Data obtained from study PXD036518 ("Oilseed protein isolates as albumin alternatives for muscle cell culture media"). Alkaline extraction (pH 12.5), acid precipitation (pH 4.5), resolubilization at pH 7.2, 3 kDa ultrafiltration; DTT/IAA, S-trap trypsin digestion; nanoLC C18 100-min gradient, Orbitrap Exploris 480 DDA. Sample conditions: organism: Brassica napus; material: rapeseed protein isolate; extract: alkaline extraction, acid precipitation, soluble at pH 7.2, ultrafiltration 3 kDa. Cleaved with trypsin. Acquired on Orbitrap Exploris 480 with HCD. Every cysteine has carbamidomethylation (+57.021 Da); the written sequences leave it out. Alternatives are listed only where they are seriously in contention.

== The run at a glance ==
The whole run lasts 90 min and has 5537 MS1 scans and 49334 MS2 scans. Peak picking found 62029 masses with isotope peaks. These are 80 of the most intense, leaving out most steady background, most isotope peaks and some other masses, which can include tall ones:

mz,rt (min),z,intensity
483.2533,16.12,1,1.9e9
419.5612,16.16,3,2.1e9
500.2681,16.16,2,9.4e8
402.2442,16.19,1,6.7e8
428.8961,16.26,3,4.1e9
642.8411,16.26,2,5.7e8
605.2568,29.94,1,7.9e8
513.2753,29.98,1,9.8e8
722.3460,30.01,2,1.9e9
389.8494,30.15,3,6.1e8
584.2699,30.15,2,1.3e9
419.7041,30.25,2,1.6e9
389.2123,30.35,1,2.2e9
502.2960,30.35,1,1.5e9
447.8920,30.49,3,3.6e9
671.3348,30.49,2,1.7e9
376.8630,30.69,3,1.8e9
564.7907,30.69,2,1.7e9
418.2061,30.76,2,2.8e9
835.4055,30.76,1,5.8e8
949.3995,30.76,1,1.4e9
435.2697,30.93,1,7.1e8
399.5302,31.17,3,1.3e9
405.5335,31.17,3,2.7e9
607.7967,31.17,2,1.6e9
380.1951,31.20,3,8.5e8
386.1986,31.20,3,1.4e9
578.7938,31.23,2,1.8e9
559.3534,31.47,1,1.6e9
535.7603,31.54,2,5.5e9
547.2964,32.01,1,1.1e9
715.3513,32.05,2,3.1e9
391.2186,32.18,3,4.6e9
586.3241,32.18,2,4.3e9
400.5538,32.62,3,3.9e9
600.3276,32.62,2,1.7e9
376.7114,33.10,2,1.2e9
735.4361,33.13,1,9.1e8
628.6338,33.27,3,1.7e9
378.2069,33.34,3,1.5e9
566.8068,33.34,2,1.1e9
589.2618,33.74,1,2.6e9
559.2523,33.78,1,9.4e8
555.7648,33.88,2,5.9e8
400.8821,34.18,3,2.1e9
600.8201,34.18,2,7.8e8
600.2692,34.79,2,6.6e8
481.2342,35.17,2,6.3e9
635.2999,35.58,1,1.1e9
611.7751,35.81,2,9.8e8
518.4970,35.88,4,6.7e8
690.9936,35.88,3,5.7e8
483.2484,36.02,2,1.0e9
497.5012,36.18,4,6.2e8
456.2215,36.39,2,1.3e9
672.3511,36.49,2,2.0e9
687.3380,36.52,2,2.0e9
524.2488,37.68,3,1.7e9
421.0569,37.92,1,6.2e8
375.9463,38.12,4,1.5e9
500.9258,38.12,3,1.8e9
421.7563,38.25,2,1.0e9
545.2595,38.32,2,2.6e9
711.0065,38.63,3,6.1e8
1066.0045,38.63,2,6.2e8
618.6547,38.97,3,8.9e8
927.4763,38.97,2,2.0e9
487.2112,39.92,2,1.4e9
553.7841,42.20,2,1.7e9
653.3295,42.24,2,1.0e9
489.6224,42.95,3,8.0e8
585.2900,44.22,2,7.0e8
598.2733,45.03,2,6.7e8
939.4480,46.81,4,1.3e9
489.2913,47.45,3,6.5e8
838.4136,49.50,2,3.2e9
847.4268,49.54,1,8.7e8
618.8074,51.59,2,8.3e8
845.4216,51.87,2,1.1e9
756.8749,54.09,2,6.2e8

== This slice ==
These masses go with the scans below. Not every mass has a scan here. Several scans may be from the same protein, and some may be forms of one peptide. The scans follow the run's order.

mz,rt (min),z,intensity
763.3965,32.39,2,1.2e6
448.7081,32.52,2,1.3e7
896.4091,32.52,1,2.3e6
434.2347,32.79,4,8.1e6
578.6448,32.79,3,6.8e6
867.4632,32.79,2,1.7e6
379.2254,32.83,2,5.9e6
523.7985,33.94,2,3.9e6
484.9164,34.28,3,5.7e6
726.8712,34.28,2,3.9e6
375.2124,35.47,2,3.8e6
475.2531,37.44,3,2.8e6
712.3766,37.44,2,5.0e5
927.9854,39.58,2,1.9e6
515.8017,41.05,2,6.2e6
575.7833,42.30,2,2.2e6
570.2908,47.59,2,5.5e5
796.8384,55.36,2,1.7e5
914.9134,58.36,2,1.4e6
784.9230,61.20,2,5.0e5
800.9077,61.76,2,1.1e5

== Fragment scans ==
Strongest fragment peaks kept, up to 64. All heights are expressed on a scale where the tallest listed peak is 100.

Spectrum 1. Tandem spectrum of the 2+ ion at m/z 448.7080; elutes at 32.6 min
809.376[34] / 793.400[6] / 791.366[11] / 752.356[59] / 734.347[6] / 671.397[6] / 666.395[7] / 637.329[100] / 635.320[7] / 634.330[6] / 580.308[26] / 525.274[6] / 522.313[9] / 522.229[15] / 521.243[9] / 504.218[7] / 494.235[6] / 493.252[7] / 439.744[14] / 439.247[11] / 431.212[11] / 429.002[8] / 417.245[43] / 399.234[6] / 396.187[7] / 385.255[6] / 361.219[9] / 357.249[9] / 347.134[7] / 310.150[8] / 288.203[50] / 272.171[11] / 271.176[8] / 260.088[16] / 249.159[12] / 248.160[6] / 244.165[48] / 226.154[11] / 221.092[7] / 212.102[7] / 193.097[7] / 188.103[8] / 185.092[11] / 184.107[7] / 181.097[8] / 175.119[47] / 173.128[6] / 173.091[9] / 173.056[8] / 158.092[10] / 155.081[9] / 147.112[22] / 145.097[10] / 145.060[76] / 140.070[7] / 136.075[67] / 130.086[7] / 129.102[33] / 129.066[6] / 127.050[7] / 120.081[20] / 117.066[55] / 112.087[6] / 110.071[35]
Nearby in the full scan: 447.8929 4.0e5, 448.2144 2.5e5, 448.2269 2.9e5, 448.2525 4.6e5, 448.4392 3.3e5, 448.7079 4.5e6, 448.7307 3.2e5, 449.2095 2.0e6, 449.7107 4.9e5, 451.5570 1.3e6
Assignments:
y1 +R: 175.119
y2 +I: 288.203
y3 +E: 417.245
y4 +Y: 580.308
y5 +G: 637.329
y6 +D: 752.356
y7 +G: 809.376
b2 +SG: 145.060
b3 +D: 260.088
y1-NH3: 158.092
y2-NH3: 271.176
y3-H2O: 399.234
y6-H2O: 734.347
y7-H2O: 791.366
y7-H2O^2+: 396.187
b2-H2O: 127.050
a2: 117.066
internal-GD: 173.056
internal-GY-CO: 193.097
internal-GY: 221.092
immonium R-NH3: 112.087
immonium Y: 136.075
Top hit: SGDGYEIR
Conf.: confident
Not ruled out: n/a
From: hypothetical protein (DARMORV10_C03P24640.1, A0A816I4Y2)

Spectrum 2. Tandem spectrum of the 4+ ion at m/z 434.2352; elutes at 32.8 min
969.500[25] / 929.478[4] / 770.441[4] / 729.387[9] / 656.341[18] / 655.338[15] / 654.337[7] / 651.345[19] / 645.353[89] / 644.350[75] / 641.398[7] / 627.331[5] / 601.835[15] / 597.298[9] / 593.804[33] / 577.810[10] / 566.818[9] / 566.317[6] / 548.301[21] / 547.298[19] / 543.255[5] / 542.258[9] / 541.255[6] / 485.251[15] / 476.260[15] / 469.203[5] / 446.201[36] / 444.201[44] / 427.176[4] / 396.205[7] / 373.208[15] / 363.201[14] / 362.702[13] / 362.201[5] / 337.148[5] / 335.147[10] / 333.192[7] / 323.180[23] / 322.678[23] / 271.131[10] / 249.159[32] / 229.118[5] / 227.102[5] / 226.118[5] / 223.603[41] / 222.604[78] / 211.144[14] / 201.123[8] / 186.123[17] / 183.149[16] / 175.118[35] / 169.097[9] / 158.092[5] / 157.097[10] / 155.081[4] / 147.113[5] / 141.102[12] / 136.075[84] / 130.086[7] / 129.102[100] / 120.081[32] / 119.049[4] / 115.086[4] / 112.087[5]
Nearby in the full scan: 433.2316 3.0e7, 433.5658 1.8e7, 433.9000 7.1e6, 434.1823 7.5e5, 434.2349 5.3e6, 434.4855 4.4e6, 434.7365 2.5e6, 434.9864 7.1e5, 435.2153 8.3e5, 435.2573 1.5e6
Assignments:
y1 +K: 147.113
y3 +PE: 373.208
y8: 969.500
y8^2+: 485.251
y10^2+ +GK: 577.810
y11^2+ +F: 651.345
y13^2+ +GV: 729.387
y1-H2O: 129.102
y1-NH3: 130.086
y6-H2O^2+: 363.201
a2: 249.159
internal-FGK: 333.192
internal-PENQ: 469.203
internal-PENQK: 597.298
immonium F: 120.081
immonium Y: 136.075
Top hit: YIGVFGKPENQKPEK
Conf.: fairly confident
Not ruled out: n/a
From: hypothetical protein (DARMORV10_C03P24640.1, A0A816I4Y2)

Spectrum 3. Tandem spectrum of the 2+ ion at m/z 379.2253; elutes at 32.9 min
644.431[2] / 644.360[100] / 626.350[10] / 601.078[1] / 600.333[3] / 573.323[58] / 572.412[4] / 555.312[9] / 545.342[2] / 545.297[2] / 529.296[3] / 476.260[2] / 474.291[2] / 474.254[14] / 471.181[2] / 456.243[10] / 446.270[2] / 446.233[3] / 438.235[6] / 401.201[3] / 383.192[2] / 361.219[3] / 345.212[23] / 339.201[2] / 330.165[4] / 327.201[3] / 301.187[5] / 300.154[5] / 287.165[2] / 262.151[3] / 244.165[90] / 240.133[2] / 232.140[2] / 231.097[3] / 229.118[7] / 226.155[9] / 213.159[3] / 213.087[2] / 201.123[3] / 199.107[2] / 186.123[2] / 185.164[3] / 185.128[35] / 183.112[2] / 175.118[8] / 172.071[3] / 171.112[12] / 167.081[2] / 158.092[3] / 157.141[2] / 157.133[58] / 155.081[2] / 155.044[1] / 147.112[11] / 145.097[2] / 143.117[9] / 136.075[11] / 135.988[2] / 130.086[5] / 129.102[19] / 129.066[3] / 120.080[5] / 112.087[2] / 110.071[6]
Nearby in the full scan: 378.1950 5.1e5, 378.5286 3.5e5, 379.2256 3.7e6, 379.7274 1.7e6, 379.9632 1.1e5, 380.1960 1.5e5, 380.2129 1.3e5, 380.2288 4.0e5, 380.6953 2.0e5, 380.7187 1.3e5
Assignments:
y1 +K: 147.112
y2 +P: 244.165
y3 +T: 345.212
y4 +E: 474.254
y5 +V: 573.323
y5^2+: 287.165
y6 +A: 644.360
b2 +IA: 185.128
y1-H2O: 129.102
y1-NH3: 130.086
y2-H2O: 226.155
y3-H2O: 327.201
y4-H2O: 456.243
y4-NH3^2+: 229.118
y5-H2O: 555.312
y6-H2O: 626.350
a2: 157.133
internal-AV-CO: 143.117
internal-AV: 171.112
internal-TP: 199.107
internal-ET-H2O: 213.087
internal-ET: 231.097
internal-AVE: 300.154
internal-VET: 330.165
internal-AVET: 401.201
Top hit: IAVETPK
Conf.: confident
Not ruled out: n/a
From: hypothetical protein (DARMORV10_C03P24640.1, A0A816I4Y2)

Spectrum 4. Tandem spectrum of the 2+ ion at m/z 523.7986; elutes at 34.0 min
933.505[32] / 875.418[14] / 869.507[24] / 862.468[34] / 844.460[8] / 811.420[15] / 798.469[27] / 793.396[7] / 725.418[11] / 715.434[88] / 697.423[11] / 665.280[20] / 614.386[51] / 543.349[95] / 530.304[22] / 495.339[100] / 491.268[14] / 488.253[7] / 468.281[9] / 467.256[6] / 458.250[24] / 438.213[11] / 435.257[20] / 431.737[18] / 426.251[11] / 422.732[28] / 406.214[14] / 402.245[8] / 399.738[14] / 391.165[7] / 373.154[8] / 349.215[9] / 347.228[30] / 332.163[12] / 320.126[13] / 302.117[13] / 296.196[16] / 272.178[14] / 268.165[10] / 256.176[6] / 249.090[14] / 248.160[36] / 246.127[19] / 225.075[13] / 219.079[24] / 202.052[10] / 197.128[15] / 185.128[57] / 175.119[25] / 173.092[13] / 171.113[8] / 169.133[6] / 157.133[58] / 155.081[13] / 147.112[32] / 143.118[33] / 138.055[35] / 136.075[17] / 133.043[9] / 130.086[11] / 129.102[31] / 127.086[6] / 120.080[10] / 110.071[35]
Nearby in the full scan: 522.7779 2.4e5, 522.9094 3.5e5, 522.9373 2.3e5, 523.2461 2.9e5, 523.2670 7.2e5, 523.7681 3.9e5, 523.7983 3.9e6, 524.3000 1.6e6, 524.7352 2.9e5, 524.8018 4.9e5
Assignments:
y1 +K: 147.112
y2 +T: 248.160
y3 +V: 347.228
y5 +PV: 543.349
y5^2+: 272.178
y6 +A: 614.386
y7 +T: 715.434
y8 +M(ox): 862.468
y8^2+: 431.737
y9 +A: 933.505
y9^2+: 467.256
b2 +IA: 185.128
b3 +M(ox): 332.163
y1-H2O: 129.102
y1-NH3: 130.086
y7-H2O: 697.423
y7-H2O^2+: 349.215
y8-CH4SO: 798.469
y8-H2O: 844.460
y8-CH4SO^2+: 399.738
y8-H2O^2+: 422.732
y9-CH4SO: 869.507
y9-CH4SO^2+: 435.257
y9-H2O^2+: 458.250
b3-CH4SO: 268.165
a2: 157.133
internal-TA-H2O: 155.081
internal-PV-CO: 169.133
internal-TA: 173.092
internal-PV: 197.128
internal-AM(ox): 219.079
internal-M(ox)T: 249.090
internal-PVV: 296.196
internal-AM(ox)T-H2O: 302.117
internal-AM(ox)T: 320.126
internal-AM(ox)TA: 391.165
Top hit: IAM(ox)TAPVVTK
Conf.: confident
Not ruled out: n/a
From: hypothetical protein (DARMORV10_C03P24640.1, A0A816I4Y2)

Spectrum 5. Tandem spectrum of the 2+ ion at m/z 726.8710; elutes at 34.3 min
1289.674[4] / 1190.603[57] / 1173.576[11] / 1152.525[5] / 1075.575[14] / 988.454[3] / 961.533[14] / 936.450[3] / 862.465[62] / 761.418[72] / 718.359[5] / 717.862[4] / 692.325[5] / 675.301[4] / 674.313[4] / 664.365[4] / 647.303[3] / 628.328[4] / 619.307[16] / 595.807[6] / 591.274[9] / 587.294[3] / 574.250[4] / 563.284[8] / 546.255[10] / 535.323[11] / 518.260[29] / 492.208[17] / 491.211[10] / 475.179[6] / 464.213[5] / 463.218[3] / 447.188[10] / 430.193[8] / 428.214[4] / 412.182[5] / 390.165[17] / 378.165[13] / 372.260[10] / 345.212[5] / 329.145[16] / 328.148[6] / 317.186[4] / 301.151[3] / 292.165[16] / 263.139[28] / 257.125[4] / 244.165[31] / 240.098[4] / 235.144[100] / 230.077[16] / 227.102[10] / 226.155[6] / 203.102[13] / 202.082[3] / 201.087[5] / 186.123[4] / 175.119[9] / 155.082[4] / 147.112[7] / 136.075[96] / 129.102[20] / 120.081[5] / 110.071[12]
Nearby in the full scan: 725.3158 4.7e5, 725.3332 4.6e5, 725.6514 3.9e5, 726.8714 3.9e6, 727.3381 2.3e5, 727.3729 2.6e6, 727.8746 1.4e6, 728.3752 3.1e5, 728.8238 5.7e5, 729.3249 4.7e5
Assignments:
y1 +K: 147.112
y2 +P: 244.165
y3 +K: 372.260
y4 +Y: 535.323
y5 +E: 664.365
y6 +P: 761.418
y7 +T: 862.465
y8 +V: 961.533
y9 +N: 1075.575
y10 +D: 1190.603
y10^2+: 595.807
y11 +V: 1289.674
b2 +YV: 263.139
b3 +D: 378.165
b4 +N: 492.208
b5 +V: 591.274
b6 +T: 692.325
y1-H2O: 129.102
y2-H2O: 226.155
y10-NH3: 1173.576
y10-NH3^2+: 587.294
b4-NH3: 475.179
b5-NH3: 574.250
b6-H2O: 674.313
b6-NH3: 675.301
a2: 235.144
a4: 464.213
a5: 563.284
parent-H2O^2+: 717.862
parent-NH3^2+: 718.359
internal-DN-CO: 202.082
internal-PE: 227.102
internal-DN: 230.077
internal-YK: 292.165
internal-TPE: 328.148
internal-VDN: 329.145
internal-PEY: 390.165
internal-VDNV: 428.214
internal-DNVT: 430.193
internal-TPEY: 491.211
internal-PEYK: 518.260
immonium Y: 136.075
Top hit: YVDNVTPEYKPK
Conf.: confident
Not ruled out: n/a
From: ATP synthase subunit d, mitochondrial (BnaA04g05550D, A0A078DNQ5)

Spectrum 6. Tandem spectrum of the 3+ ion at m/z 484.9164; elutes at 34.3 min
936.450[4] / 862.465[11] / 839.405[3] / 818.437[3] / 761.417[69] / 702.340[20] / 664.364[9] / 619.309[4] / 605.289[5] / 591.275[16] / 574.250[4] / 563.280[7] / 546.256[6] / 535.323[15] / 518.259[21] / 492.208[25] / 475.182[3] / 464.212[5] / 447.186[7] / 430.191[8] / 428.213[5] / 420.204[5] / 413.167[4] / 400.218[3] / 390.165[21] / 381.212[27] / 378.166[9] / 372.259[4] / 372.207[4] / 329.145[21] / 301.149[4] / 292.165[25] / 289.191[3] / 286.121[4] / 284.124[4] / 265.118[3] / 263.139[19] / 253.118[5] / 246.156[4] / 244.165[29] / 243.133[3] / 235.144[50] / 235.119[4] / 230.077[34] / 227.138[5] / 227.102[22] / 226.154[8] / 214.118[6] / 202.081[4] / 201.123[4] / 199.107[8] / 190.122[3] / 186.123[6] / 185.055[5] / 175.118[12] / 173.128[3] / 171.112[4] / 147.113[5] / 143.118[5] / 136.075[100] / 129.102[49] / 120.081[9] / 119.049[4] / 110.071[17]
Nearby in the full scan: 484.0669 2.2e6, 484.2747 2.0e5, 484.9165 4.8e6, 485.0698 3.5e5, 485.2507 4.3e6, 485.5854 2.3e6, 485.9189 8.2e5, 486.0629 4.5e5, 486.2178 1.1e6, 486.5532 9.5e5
Same neutral mass as scan 5, in a different charge state and at about the same time. The peaks in common include scan 5's b5, y1, y2, y3, y4, y5, y6 and y7.
Assignments:
y1 +K: 147.113
y2 +P: 244.165
y3 +K: 372.259
y4 +Y: 535.323
y5 +E: 664.364
y6 +P: 761.417
y6^2+: 381.212
y7 +T: 862.465
b2 +YV: 263.139
b3 +D: 378.166
b4 +N: 492.208
b5 +V: 591.275
b10^2+: 605.289
y1-H2O: 129.102
y2-H2O: 226.154
y2-NH3: 227.138
y6-H2O^2+: 372.207
b4-NH3: 475.182
b5-NH3: 574.250
a2: 235.144
a4: 464.212
a5: 563.280
internal-TP-CO: 171.112
internal-VT-CO: 173.128
internal-NV-CO: 186.123
internal-TP: 199.107
internal-VT: 201.123
internal-DN-CO: 202.081
internal-NV: 214.118
internal-PE: 227.102
internal-DN: 230.077
internal-YK: 292.165
internal-VDN: 329.145
internal-PEY: 390.165
internal-VDNV: 428.213
internal-DNVT: 430.191
internal-PEYK: 518.259
immonium Y: 136.075
Top hit: YVDNVTPEYKPK
Conf.: confident
Not ruled out: n/a
From: ATP synthase subunit d, mitochondrial (BnaA04g05550D, A0A078DNQ5)

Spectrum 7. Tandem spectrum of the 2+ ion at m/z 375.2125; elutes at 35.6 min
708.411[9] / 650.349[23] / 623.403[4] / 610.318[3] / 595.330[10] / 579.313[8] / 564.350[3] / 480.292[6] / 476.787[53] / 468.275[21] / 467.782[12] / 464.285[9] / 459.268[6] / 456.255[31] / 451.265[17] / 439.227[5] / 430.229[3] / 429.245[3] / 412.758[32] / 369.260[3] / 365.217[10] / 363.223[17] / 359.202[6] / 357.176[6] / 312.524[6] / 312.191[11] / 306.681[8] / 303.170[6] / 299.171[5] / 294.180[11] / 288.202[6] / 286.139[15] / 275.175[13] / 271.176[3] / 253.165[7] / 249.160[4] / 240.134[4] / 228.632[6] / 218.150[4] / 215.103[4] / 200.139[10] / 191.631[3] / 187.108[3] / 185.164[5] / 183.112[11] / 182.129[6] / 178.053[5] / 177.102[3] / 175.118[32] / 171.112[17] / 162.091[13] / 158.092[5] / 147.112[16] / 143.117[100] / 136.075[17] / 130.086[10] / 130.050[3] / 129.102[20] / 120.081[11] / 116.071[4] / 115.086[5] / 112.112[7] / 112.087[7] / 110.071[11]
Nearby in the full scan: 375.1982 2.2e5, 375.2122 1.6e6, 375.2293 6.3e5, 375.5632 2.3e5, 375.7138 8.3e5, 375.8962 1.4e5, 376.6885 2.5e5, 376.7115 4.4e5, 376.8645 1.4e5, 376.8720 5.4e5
Assignments:
y1 +K: 147.112
y2 +A: 218.150
y3 +F: 365.217
y4 +V: 464.285
y5 +D: 579.313
y6 +A: 650.349
b2 +VA: 171.112
b3 +D: 286.139
y1-H2O: 129.102
y1-NH3: 130.086
y2-H2O: 200.139
a2: 143.117
immonium F: 120.081
Top hit: VADVFAK
Conf.: fairly confident
Not ruled out: n/a

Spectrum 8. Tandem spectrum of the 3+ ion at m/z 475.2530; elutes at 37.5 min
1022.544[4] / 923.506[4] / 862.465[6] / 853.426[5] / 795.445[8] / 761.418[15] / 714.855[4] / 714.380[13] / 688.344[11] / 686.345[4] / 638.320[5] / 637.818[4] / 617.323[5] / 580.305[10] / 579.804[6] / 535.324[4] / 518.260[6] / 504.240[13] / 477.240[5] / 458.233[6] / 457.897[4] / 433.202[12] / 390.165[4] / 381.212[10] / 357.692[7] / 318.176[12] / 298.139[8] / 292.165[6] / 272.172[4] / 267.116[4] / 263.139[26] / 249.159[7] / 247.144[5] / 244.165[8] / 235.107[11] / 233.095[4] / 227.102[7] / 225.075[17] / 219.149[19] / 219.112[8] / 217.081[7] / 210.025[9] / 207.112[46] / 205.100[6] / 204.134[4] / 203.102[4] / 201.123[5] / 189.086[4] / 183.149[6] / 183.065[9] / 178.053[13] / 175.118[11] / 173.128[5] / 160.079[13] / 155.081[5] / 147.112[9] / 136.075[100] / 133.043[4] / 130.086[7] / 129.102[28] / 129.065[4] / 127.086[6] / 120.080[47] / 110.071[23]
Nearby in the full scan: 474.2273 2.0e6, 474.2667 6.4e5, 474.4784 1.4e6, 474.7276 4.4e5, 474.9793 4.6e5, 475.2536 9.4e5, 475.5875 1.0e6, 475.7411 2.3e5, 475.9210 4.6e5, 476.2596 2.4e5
Assignments:
y1 +K: 147.112
y2 +P: 244.165
y4 +YK: 535.324
y6 +PE: 761.418
y6^2+: 381.212
y7 +T: 862.465
b2 +FV: 247.144
y1-H2O: 129.102
y1-NH3: 130.086
y10-H2O^2+: 580.305
a2: 219.149
internal-PEY: 390.165
internal-PEYK: 518.260
immonium F: 120.080
immonium Y: 136.075
Top hit: FVDTVTPEYKPK
Conf.: confident
Not ruled out: n/a
From: a variant or close relative of ATP synthase subunit d, mitochondrial (BnaA04g05550D, A0A078DNQ5)

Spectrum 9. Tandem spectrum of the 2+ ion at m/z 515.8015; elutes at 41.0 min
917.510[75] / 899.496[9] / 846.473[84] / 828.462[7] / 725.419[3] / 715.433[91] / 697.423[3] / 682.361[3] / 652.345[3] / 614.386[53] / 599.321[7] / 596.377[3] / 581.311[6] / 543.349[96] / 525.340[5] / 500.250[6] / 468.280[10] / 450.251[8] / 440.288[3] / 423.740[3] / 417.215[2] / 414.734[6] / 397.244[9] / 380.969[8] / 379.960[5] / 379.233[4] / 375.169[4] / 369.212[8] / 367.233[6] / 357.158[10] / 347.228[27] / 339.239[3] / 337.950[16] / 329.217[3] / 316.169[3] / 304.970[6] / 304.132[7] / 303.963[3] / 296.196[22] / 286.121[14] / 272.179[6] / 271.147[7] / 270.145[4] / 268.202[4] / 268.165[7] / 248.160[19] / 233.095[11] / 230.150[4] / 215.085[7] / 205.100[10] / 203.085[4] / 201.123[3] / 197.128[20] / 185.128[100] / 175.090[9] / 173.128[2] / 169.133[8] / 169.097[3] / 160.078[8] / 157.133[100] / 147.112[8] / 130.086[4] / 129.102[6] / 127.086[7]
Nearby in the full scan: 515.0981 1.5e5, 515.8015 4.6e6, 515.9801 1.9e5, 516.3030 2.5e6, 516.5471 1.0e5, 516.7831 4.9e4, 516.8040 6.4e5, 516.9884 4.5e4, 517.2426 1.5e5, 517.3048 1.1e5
Relative to scan 4, the neutral mass is about 15.99 Da lighter. Recurring here: that scan's b2, y1, y2, y3, y5, y5^2+, y6 and y7. Shifted by that mass, divided by the ion's charge: scan 4's b3 to 316.169, y8 to 846.473, y8^2+ to 423.740, y9 to 917.510.
Assignments:
y1 +K: 147.112
y2 +T: 248.160
y3 +V: 347.228
y5 +PV: 543.349
y5^2+: 272.179
y6 +A: 614.386
y7 +T: 715.433
y8 +M: 846.473
y8^2+: 423.740
y9 +A: 917.510
b2 +IA: 185.128
b3 +M: 316.169
b4 +T: 417.215
y1-H2O: 129.102
y1-NH3: 130.086
y2-H2O: 230.150
y3-H2O: 329.217
y5-H2O: 525.340
y6-H2O: 596.377
y7-H2O: 697.423
y8-H2O: 828.462
y8-H2O^2+: 414.734
y9-H2O: 899.496
y9-H2O^2+: 450.251
a2: 157.133
internal-AP: 169.097
internal-PV-CO: 169.133
internal-VT-CO: 173.128
internal-AM-CO: 175.090
internal-PV: 197.128
internal-VT: 201.123
internal-AM: 203.085
internal-MT-CO: 205.100
internal-MT-H2O: 215.085
internal-MT: 233.095
internal-APV: 268.165
internal-TAP: 270.145
internal-AMT-H2O: 286.121
internal-PVV: 296.196
internal-AMT: 304.132
internal-APVV: 367.233
internal-TAPV: 369.212
internal-AMTA: 375.169
internal-PVVT: 397.244
Top hit: IAMTAPVVTK
Conf.: confident
Not ruled out: n/a
From: hypothetical protein (DARMORV10_C03P24640.1, A0A816I4Y2)

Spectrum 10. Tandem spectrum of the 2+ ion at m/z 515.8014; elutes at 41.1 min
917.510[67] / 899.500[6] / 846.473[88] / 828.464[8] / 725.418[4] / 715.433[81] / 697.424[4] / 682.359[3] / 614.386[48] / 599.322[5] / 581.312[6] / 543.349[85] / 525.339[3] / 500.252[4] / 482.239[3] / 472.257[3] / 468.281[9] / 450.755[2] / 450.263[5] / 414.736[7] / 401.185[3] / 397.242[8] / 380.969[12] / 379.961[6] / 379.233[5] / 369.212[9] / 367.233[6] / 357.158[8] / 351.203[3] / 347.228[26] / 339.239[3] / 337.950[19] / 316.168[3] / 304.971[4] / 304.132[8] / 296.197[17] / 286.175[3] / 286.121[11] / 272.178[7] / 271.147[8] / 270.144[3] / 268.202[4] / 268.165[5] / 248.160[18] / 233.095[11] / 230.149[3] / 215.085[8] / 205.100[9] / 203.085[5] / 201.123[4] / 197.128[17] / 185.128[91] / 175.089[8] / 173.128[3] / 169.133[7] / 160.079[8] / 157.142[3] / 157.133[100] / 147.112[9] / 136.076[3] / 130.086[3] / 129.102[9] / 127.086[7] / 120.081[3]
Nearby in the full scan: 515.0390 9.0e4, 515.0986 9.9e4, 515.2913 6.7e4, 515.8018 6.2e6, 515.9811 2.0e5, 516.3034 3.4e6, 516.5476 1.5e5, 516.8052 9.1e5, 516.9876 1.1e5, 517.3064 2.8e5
The same precursor as scan 9 and at about the same time. Recurring here: that scan's y2, y3, y5, y5^2+, y6, y7, y8 and y9.
Assignments:
y1 +K: 147.112
y2 +T: 248.160
y3 +V: 347.228
y5 +PV: 543.349
y5^2+: 272.178
y6 +A: 614.386
y7 +T: 715.433
y8 +M: 846.473
y9 +A: 917.510
b2 +IA: 185.128
b3 +M: 316.168
y1-H2O: 129.102
y1-NH3: 130.086
y2-H2O: 230.149
y5-H2O: 525.339
y7-H2O: 697.424
y8-H2O: 828.464
y8-H2O^2+: 414.736
y9-H2O: 899.500
a2: 157.133
internal-PV-CO: 169.133
internal-VT-CO: 173.128
internal-AM-CO: 175.089
internal-PV: 197.128
internal-VT: 201.123
internal-AM: 203.085
internal-MT-CO: 205.100
internal-MT-H2O: 215.085
internal-MT: 233.095
internal-APV: 268.165
internal-TAP: 270.144
internal-AMT-H2O: 286.121
internal-PVV: 296.197
internal-AMT: 304.132
internal-APVV: 367.233
internal-TAPV: 369.212
internal-PVVT: 397.242
internal-MTAP: 401.185
Top hit: IAMTAPVVTK
Conf.: confident
Not ruled out: n/a
From: hypothetical protein (DARMORV10_C03P24640.1, A0A816I4Y2)

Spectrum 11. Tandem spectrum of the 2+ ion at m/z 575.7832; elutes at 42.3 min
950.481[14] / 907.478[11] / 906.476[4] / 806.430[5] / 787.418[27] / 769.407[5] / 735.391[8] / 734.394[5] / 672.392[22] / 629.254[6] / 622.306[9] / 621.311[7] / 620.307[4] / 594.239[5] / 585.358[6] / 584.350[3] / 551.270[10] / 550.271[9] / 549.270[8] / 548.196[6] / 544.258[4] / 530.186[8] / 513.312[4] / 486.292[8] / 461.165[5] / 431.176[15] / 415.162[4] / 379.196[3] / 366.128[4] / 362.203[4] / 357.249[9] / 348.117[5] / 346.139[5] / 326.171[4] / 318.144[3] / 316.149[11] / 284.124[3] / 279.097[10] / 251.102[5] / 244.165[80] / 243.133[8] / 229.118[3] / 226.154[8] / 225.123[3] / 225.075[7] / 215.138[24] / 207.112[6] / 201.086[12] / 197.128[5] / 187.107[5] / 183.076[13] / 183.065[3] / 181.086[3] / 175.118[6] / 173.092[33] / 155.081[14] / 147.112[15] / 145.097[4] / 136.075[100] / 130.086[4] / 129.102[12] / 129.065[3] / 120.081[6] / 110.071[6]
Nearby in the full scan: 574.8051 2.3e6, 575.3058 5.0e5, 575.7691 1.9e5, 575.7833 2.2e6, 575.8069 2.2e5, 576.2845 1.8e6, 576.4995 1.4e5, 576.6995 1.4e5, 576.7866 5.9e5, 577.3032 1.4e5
Assignments:
y1 +K: 147.112
y2 +P: 244.165
y3 +I: 357.249
y4 +E: 486.292
y5 +V: 585.358
y6 +S: 672.392
y7 +D: 787.418
y8 +Y: 950.481
b2 +EA: 201.086
y1-H2O: 129.102
y1-NH3: 130.086
y2-H2O: 226.154
y7-H2O: 769.407
b2-H2O: 183.076
b3-H2O: 346.139
b4-H2O: 461.165
b5-H2O: 548.196
a2: 173.092
internal-SV: 187.107
internal-EI-CO: 215.138
internal-EI-H2O: 225.123
internal-VE: 229.118
internal-EI: 243.133
internal-YD-CO: 251.102
internal-YD: 279.097
internal-SVE: 316.149
internal-YDS-H2O: 348.117
internal-YDS: 366.128
internal-DSVE: 431.176
immonium Y: 136.075
Top hit: EAYDSVEIPK
Conf.: confident
Not ruled out: n/a
From: ATP synthase subunit d, mitochondrial (BnaA04g05550D, A0A078DNQ5)

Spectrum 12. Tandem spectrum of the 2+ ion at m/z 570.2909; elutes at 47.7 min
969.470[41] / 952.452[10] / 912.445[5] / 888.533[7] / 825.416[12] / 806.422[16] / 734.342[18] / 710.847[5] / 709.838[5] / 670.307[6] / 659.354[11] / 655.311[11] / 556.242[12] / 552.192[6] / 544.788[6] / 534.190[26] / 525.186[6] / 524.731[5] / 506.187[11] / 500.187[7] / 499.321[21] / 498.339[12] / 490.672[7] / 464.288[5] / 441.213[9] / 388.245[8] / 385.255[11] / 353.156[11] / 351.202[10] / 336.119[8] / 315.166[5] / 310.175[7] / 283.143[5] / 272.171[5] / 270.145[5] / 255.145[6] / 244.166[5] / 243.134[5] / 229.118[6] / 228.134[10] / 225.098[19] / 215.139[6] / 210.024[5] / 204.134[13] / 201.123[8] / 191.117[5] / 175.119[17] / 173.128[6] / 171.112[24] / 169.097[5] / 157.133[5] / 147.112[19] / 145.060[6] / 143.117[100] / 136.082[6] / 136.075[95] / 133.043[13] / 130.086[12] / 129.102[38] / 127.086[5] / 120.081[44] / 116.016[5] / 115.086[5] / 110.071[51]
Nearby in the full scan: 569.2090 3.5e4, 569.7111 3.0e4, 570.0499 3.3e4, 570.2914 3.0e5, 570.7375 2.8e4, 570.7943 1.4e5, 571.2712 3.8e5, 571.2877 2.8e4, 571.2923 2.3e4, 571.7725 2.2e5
Assignments:
y1 +K: 147.112
y2 +Y: 310.175
y3 +M: 441.213
y4 +D: 556.242
y5 +V: 655.311
y7 +GI: 825.416
y8 +S: 912.445
y9 +G: 969.470
b2 +GI: 171.112
b3 +G: 228.134
b4 +S: 315.166
y1-H2O: 129.102
y1-NH3: 130.086
a2: 143.117
internal-GS: 145.060
immonium Y: 136.075
Top hit: GIGSGIVDMYK
Conf.: confident
Not ruled out: n/a
From: ATP synthase subunit d, mitochondrial (BnaA04g05550D, A0A078DNQ5)

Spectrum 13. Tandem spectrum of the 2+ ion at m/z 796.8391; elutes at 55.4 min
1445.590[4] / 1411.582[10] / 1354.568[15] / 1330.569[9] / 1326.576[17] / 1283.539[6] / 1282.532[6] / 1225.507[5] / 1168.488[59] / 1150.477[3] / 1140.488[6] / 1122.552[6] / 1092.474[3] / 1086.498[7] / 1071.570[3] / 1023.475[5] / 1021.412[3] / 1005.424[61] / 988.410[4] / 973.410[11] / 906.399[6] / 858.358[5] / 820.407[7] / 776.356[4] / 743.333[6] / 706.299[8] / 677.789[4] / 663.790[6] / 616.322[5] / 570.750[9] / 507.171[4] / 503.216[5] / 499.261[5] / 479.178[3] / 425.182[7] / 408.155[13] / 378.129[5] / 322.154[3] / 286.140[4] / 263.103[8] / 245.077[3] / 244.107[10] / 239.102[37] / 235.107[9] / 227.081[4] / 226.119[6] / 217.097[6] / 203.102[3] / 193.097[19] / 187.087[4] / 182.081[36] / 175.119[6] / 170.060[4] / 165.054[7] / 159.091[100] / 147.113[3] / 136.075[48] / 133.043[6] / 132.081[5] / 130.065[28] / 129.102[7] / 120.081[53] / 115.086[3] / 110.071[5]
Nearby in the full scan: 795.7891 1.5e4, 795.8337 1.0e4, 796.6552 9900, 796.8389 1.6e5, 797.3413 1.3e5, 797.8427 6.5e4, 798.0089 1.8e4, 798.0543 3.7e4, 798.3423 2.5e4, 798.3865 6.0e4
Assignments:
y1 +Y: 182.081
y2 +G: 239.102
y3 +W: 425.182
y7: 973.410
y8 +I: 1086.498
y10 +DE: 1330.569
y11 +D: 1445.590
b2 +FD: 263.103
b3 +D: 378.129
b4 +E: 507.171
b6 +IR: 776.356
b8 +ND: 1005.424
b8^2+: 503.216
b9 +Y: 1168.488
b10 +W: 1354.568
b10^2+: 677.789
b11 +G: 1411.582
b11^2+: 706.299
b9-H2O: 1150.477
a2: 235.107
a4: 479.178
a9: 1140.488
a10: 1326.576
internal-WG: 244.107
internal-DE: 245.077
internal-IRND: 499.261
immonium F: 120.081
immonium Y: 136.075
immonium W: 159.091
Top hit: FDDEIRNDYWGY
Conf.: confident
Not ruled out: n/a
From: ATP synthase subunit d, mitochondrial (BnaA04g05550D, A0A078DNQ5)

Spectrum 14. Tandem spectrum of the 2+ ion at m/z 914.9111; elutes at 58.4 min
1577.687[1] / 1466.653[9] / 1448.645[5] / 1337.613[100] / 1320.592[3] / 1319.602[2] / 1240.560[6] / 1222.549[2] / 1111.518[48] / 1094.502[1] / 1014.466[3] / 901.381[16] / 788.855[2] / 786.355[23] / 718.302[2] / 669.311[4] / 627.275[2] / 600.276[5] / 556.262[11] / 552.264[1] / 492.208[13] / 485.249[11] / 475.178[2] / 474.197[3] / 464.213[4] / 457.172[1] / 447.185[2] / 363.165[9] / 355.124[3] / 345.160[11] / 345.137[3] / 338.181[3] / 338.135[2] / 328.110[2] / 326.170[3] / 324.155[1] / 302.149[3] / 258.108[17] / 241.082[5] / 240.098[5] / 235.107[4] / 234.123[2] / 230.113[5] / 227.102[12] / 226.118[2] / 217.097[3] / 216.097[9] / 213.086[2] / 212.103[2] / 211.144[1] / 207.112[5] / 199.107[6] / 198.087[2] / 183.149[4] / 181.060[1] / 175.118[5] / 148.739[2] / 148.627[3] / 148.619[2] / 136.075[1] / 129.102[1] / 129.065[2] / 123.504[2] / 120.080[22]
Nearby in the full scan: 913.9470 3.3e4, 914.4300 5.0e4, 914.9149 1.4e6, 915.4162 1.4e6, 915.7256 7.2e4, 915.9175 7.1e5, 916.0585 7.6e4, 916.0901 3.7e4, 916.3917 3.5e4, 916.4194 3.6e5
Assignments:
y1 +R: 175.118
y2 +Y: 338.181
y3 +F: 485.249
y4 +D: 600.276
y5 +W: 786.355
y6 +D: 901.381
y7 +I: 1014.466
y8 +P: 1111.518
y8^2+: 556.262
y9 +E: 1240.560
y10 +P: 1337.613
y10^2+: 669.311
y11 +E: 1466.653
b2 +FS: 235.107
b3 +Q: 363.165
b4 +E: 492.208
b6 +PE: 718.302
y9-H2O: 1222.549
y10-H2O: 1319.602
y10-NH3: 1320.592
y11-H2O: 1448.645
y12-NH3: 1577.687
y12-H2O^2+: 788.855
b2-H2O: 217.097
b4-H2O: 474.197
b4-NH3: 475.178
a2: 207.112
a4: 464.213
internal-PI-CO: 183.149
internal-SQ-H2O: 198.087
internal-EP-CO: 199.107
internal-PI: 211.144
internal-SQ: 216.097
internal-EP: 227.102
internal-QE-CO: 230.113
internal-QE-H2O: 240.098
internal-QE: 258.108
internal-PEP: 324.155
internal-PID: 326.170
internal-SQE: 345.137
internal-PEPID: 552.264
internal-PIDWD: 627.275
immonium F: 120.080
immonium Y: 136.075
Top hit: FSQEPEPIDWDFYR
Conf.: confident
Not ruled out: n/a
From: ATP synthase subunit d, mitochondrial (BnaA04g05550D, A0A078DNQ5)

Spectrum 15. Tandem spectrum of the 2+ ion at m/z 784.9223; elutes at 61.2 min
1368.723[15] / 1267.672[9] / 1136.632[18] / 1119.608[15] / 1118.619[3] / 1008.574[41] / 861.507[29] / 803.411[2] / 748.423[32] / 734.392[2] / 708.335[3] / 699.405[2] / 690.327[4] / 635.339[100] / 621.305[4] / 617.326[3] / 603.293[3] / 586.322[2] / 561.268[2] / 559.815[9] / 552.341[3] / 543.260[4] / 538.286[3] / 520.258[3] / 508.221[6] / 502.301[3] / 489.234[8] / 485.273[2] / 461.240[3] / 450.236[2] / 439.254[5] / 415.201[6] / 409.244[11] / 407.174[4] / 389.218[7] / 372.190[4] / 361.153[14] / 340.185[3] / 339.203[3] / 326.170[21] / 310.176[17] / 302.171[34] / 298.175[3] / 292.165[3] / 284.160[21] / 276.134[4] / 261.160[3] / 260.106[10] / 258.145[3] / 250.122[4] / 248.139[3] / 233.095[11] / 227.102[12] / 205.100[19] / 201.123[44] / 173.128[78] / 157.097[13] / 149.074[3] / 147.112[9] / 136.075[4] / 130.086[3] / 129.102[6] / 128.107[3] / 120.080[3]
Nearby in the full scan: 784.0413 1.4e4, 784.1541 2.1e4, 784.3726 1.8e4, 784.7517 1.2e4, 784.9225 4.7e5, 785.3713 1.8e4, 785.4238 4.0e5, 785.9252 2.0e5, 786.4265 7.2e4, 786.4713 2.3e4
Assignments:
y1 +K: 147.112
y2 +Y: 310.176
y3 +V: 409.244
y4 +E: 538.286
y5 +P: 635.339
y6 +L: 748.423
y7 +L: 861.507
y8 +F: 1008.574
y9 +Q: 1136.632
y10 +M: 1267.672
y11 +T: 1368.723
y12^2+ +V: 734.392
b2 +TV: 201.123
b3 +T: 302.171
b5 +MQ: 561.268
b6 +F: 708.335
y1-H2O: 129.102
y1-NH3: 130.086
y2-H2O: 292.165
y5-H2O: 617.326
y9-H2O: 1118.619
y9-NH3: 1119.608
y9-H2O^2+: 559.815
b3-H2O: 284.160
b4-H2O: 415.201
b5-H2O: 543.260
b6-H2O: 690.327
b7-H2O: 803.411
a2: 173.128
internal-TM-CO: 205.100
internal-PE: 227.102
internal-TM: 233.095
internal-QF-CO: 248.139
internal-MQ: 260.106
internal-FL: 261.160
internal-QF: 276.134
internal-PEV: 326.170
internal-LPE: 340.185
internal-TMQ: 361.153
internal-QFL: 389.218
internal-MQF: 407.174
internal-LPEV: 439.254
internal-PEVY: 489.234
internal-QFLL: 502.301
internal-TMQF: 508.221
internal-MQFL: 520.258
immonium F: 120.080
immonium Y: 136.075
Top hit: TVTMQFLLPEVYK
Conf.: confident
Not ruled out: n/a
From: hypothetical protein (DARMORV10_C03P24640.1, A0A816I4Y2)

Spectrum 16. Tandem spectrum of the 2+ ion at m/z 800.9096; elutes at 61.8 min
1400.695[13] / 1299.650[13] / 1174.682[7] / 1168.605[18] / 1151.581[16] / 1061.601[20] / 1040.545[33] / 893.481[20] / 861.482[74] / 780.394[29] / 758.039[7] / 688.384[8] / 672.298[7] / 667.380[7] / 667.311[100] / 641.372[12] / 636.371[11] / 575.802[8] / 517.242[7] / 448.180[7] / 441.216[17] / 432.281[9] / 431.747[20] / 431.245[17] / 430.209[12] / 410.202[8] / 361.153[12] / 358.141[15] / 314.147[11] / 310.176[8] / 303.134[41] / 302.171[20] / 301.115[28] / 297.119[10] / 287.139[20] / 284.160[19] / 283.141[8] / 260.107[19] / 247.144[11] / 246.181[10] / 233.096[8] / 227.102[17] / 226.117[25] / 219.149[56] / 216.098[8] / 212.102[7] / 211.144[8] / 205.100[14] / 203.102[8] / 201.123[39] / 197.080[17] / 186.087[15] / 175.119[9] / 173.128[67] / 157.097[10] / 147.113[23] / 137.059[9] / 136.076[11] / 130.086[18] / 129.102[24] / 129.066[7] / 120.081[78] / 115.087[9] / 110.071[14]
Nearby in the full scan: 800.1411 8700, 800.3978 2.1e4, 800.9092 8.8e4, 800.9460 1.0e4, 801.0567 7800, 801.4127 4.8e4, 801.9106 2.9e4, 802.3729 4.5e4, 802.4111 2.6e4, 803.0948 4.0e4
Assignments:
y1 +K: 147.113
y2 +Y: 310.176
y3 +M: 441.216
y5 +PE: 667.311
y6 +L: 780.394
y7 +L: 893.481
y8 +F: 1040.545
y9 +Q: 1168.605
y10 +M: 1299.650
y11 +T: 1400.695
b2 +TV: 201.123
b3 +T: 302.171
y1-H2O: 129.102
y1-NH3: 130.086
y9-NH3: 1151.581
y9-H2O^2+: 575.802
b3-H2O: 284.160
a2: 173.128
internal-TM-CO: 205.100
internal-LP: 211.144
internal-PE: 227.102
internal-TM: 233.096
internal-MQ: 260.107
internal-PEM: 358.141
internal-TMQ: 361.153
immonium F: 120.081
immonium Y: 136.076
Top hit: TVTMQFLLPEMYK
Conf.: confident
Not ruled out: n/a
From: a variant or close relative of hypothetical protein (DARMORV10_C03P24640.1, A0A816I4Y2)

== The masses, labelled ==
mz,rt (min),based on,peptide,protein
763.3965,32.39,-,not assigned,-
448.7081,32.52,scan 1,SGDGYEIR,hypothetical protein (A0A816I4Y2)
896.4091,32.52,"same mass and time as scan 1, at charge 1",SGDGYEIR,hypothetical protein (A0A816I4Y2)
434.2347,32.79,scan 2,YIGVFGKPENQKPEK,hypothetical protein (A0A816I4Y2)
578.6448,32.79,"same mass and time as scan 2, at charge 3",YIGVFGKPENQKPEK,hypothetical protein (A0A816I4Y2)
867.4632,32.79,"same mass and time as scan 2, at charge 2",YIGVFGKPENQKPEK,hypothetical protein (A0A816I4Y2)
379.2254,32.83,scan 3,IAVETPK,hypothetical protein (A0A816I4Y2)
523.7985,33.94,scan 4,IAM(ox)TAPVVTK,hypothetical protein (A0A816I4Y2)
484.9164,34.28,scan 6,YVDNVTPEYKPK,"ATP synthase subunit d, mitochondrial (A0A078DNQ5)"
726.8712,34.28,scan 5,YVDNVTPEYKPK,"ATP synthase subunit d, mitochondrial (A0A078DNQ5)"
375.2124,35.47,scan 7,VADVFAK,-
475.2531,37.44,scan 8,FVDTVTPEYKPK,"a variant or close relative of ATP synthase subunit d, mitochondrial (A0A078DNQ5)"
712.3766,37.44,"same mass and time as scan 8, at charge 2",FVDTVTPEYKPK,"a variant or close relative of ATP synthase subunit d, mitochondrial (A0A078DNQ5)"
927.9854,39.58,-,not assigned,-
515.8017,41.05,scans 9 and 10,IAMTAPVVTK,hypothetical protein (A0A816I4Y2)
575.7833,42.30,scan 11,EAYDSVEIPK,"ATP synthase subunit d, mitochondrial (A0A078DNQ5)"
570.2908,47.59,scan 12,GIGSGIVDMYK,"ATP synthase subunit d, mitochondrial (A0A078DNQ5)"
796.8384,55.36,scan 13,FDDEIRNDYWGY,"ATP synthase subunit d, mitochondrial (A0A078DNQ5)"
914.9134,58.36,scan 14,FSQEPEPIDWDFYR,"ATP synthase subunit d, mitochondrial (A0A078DNQ5)"
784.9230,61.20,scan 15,TVTMQFLLPEVYK,hypothetical protein (A0A816I4Y2)
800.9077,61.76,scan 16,TVTMQFLLPEMYK,a variant or close relative of hypothetical protein (A0A816I4Y2)

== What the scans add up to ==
- Scans 1, 2, 3, 4, 9, 10, 15 and 16: 6 peptides of hypothetical protein (DARMORV10_C03P24640.1, A0A816I4Y2) or of its close relatives.
- Scans 5, 6, 8, 11, 12, 13 and 14: 6 peptides of ATP synthase subunit d, mitochondrial (BnaA04g05550D, A0A078DNQ5) or of its close relatives.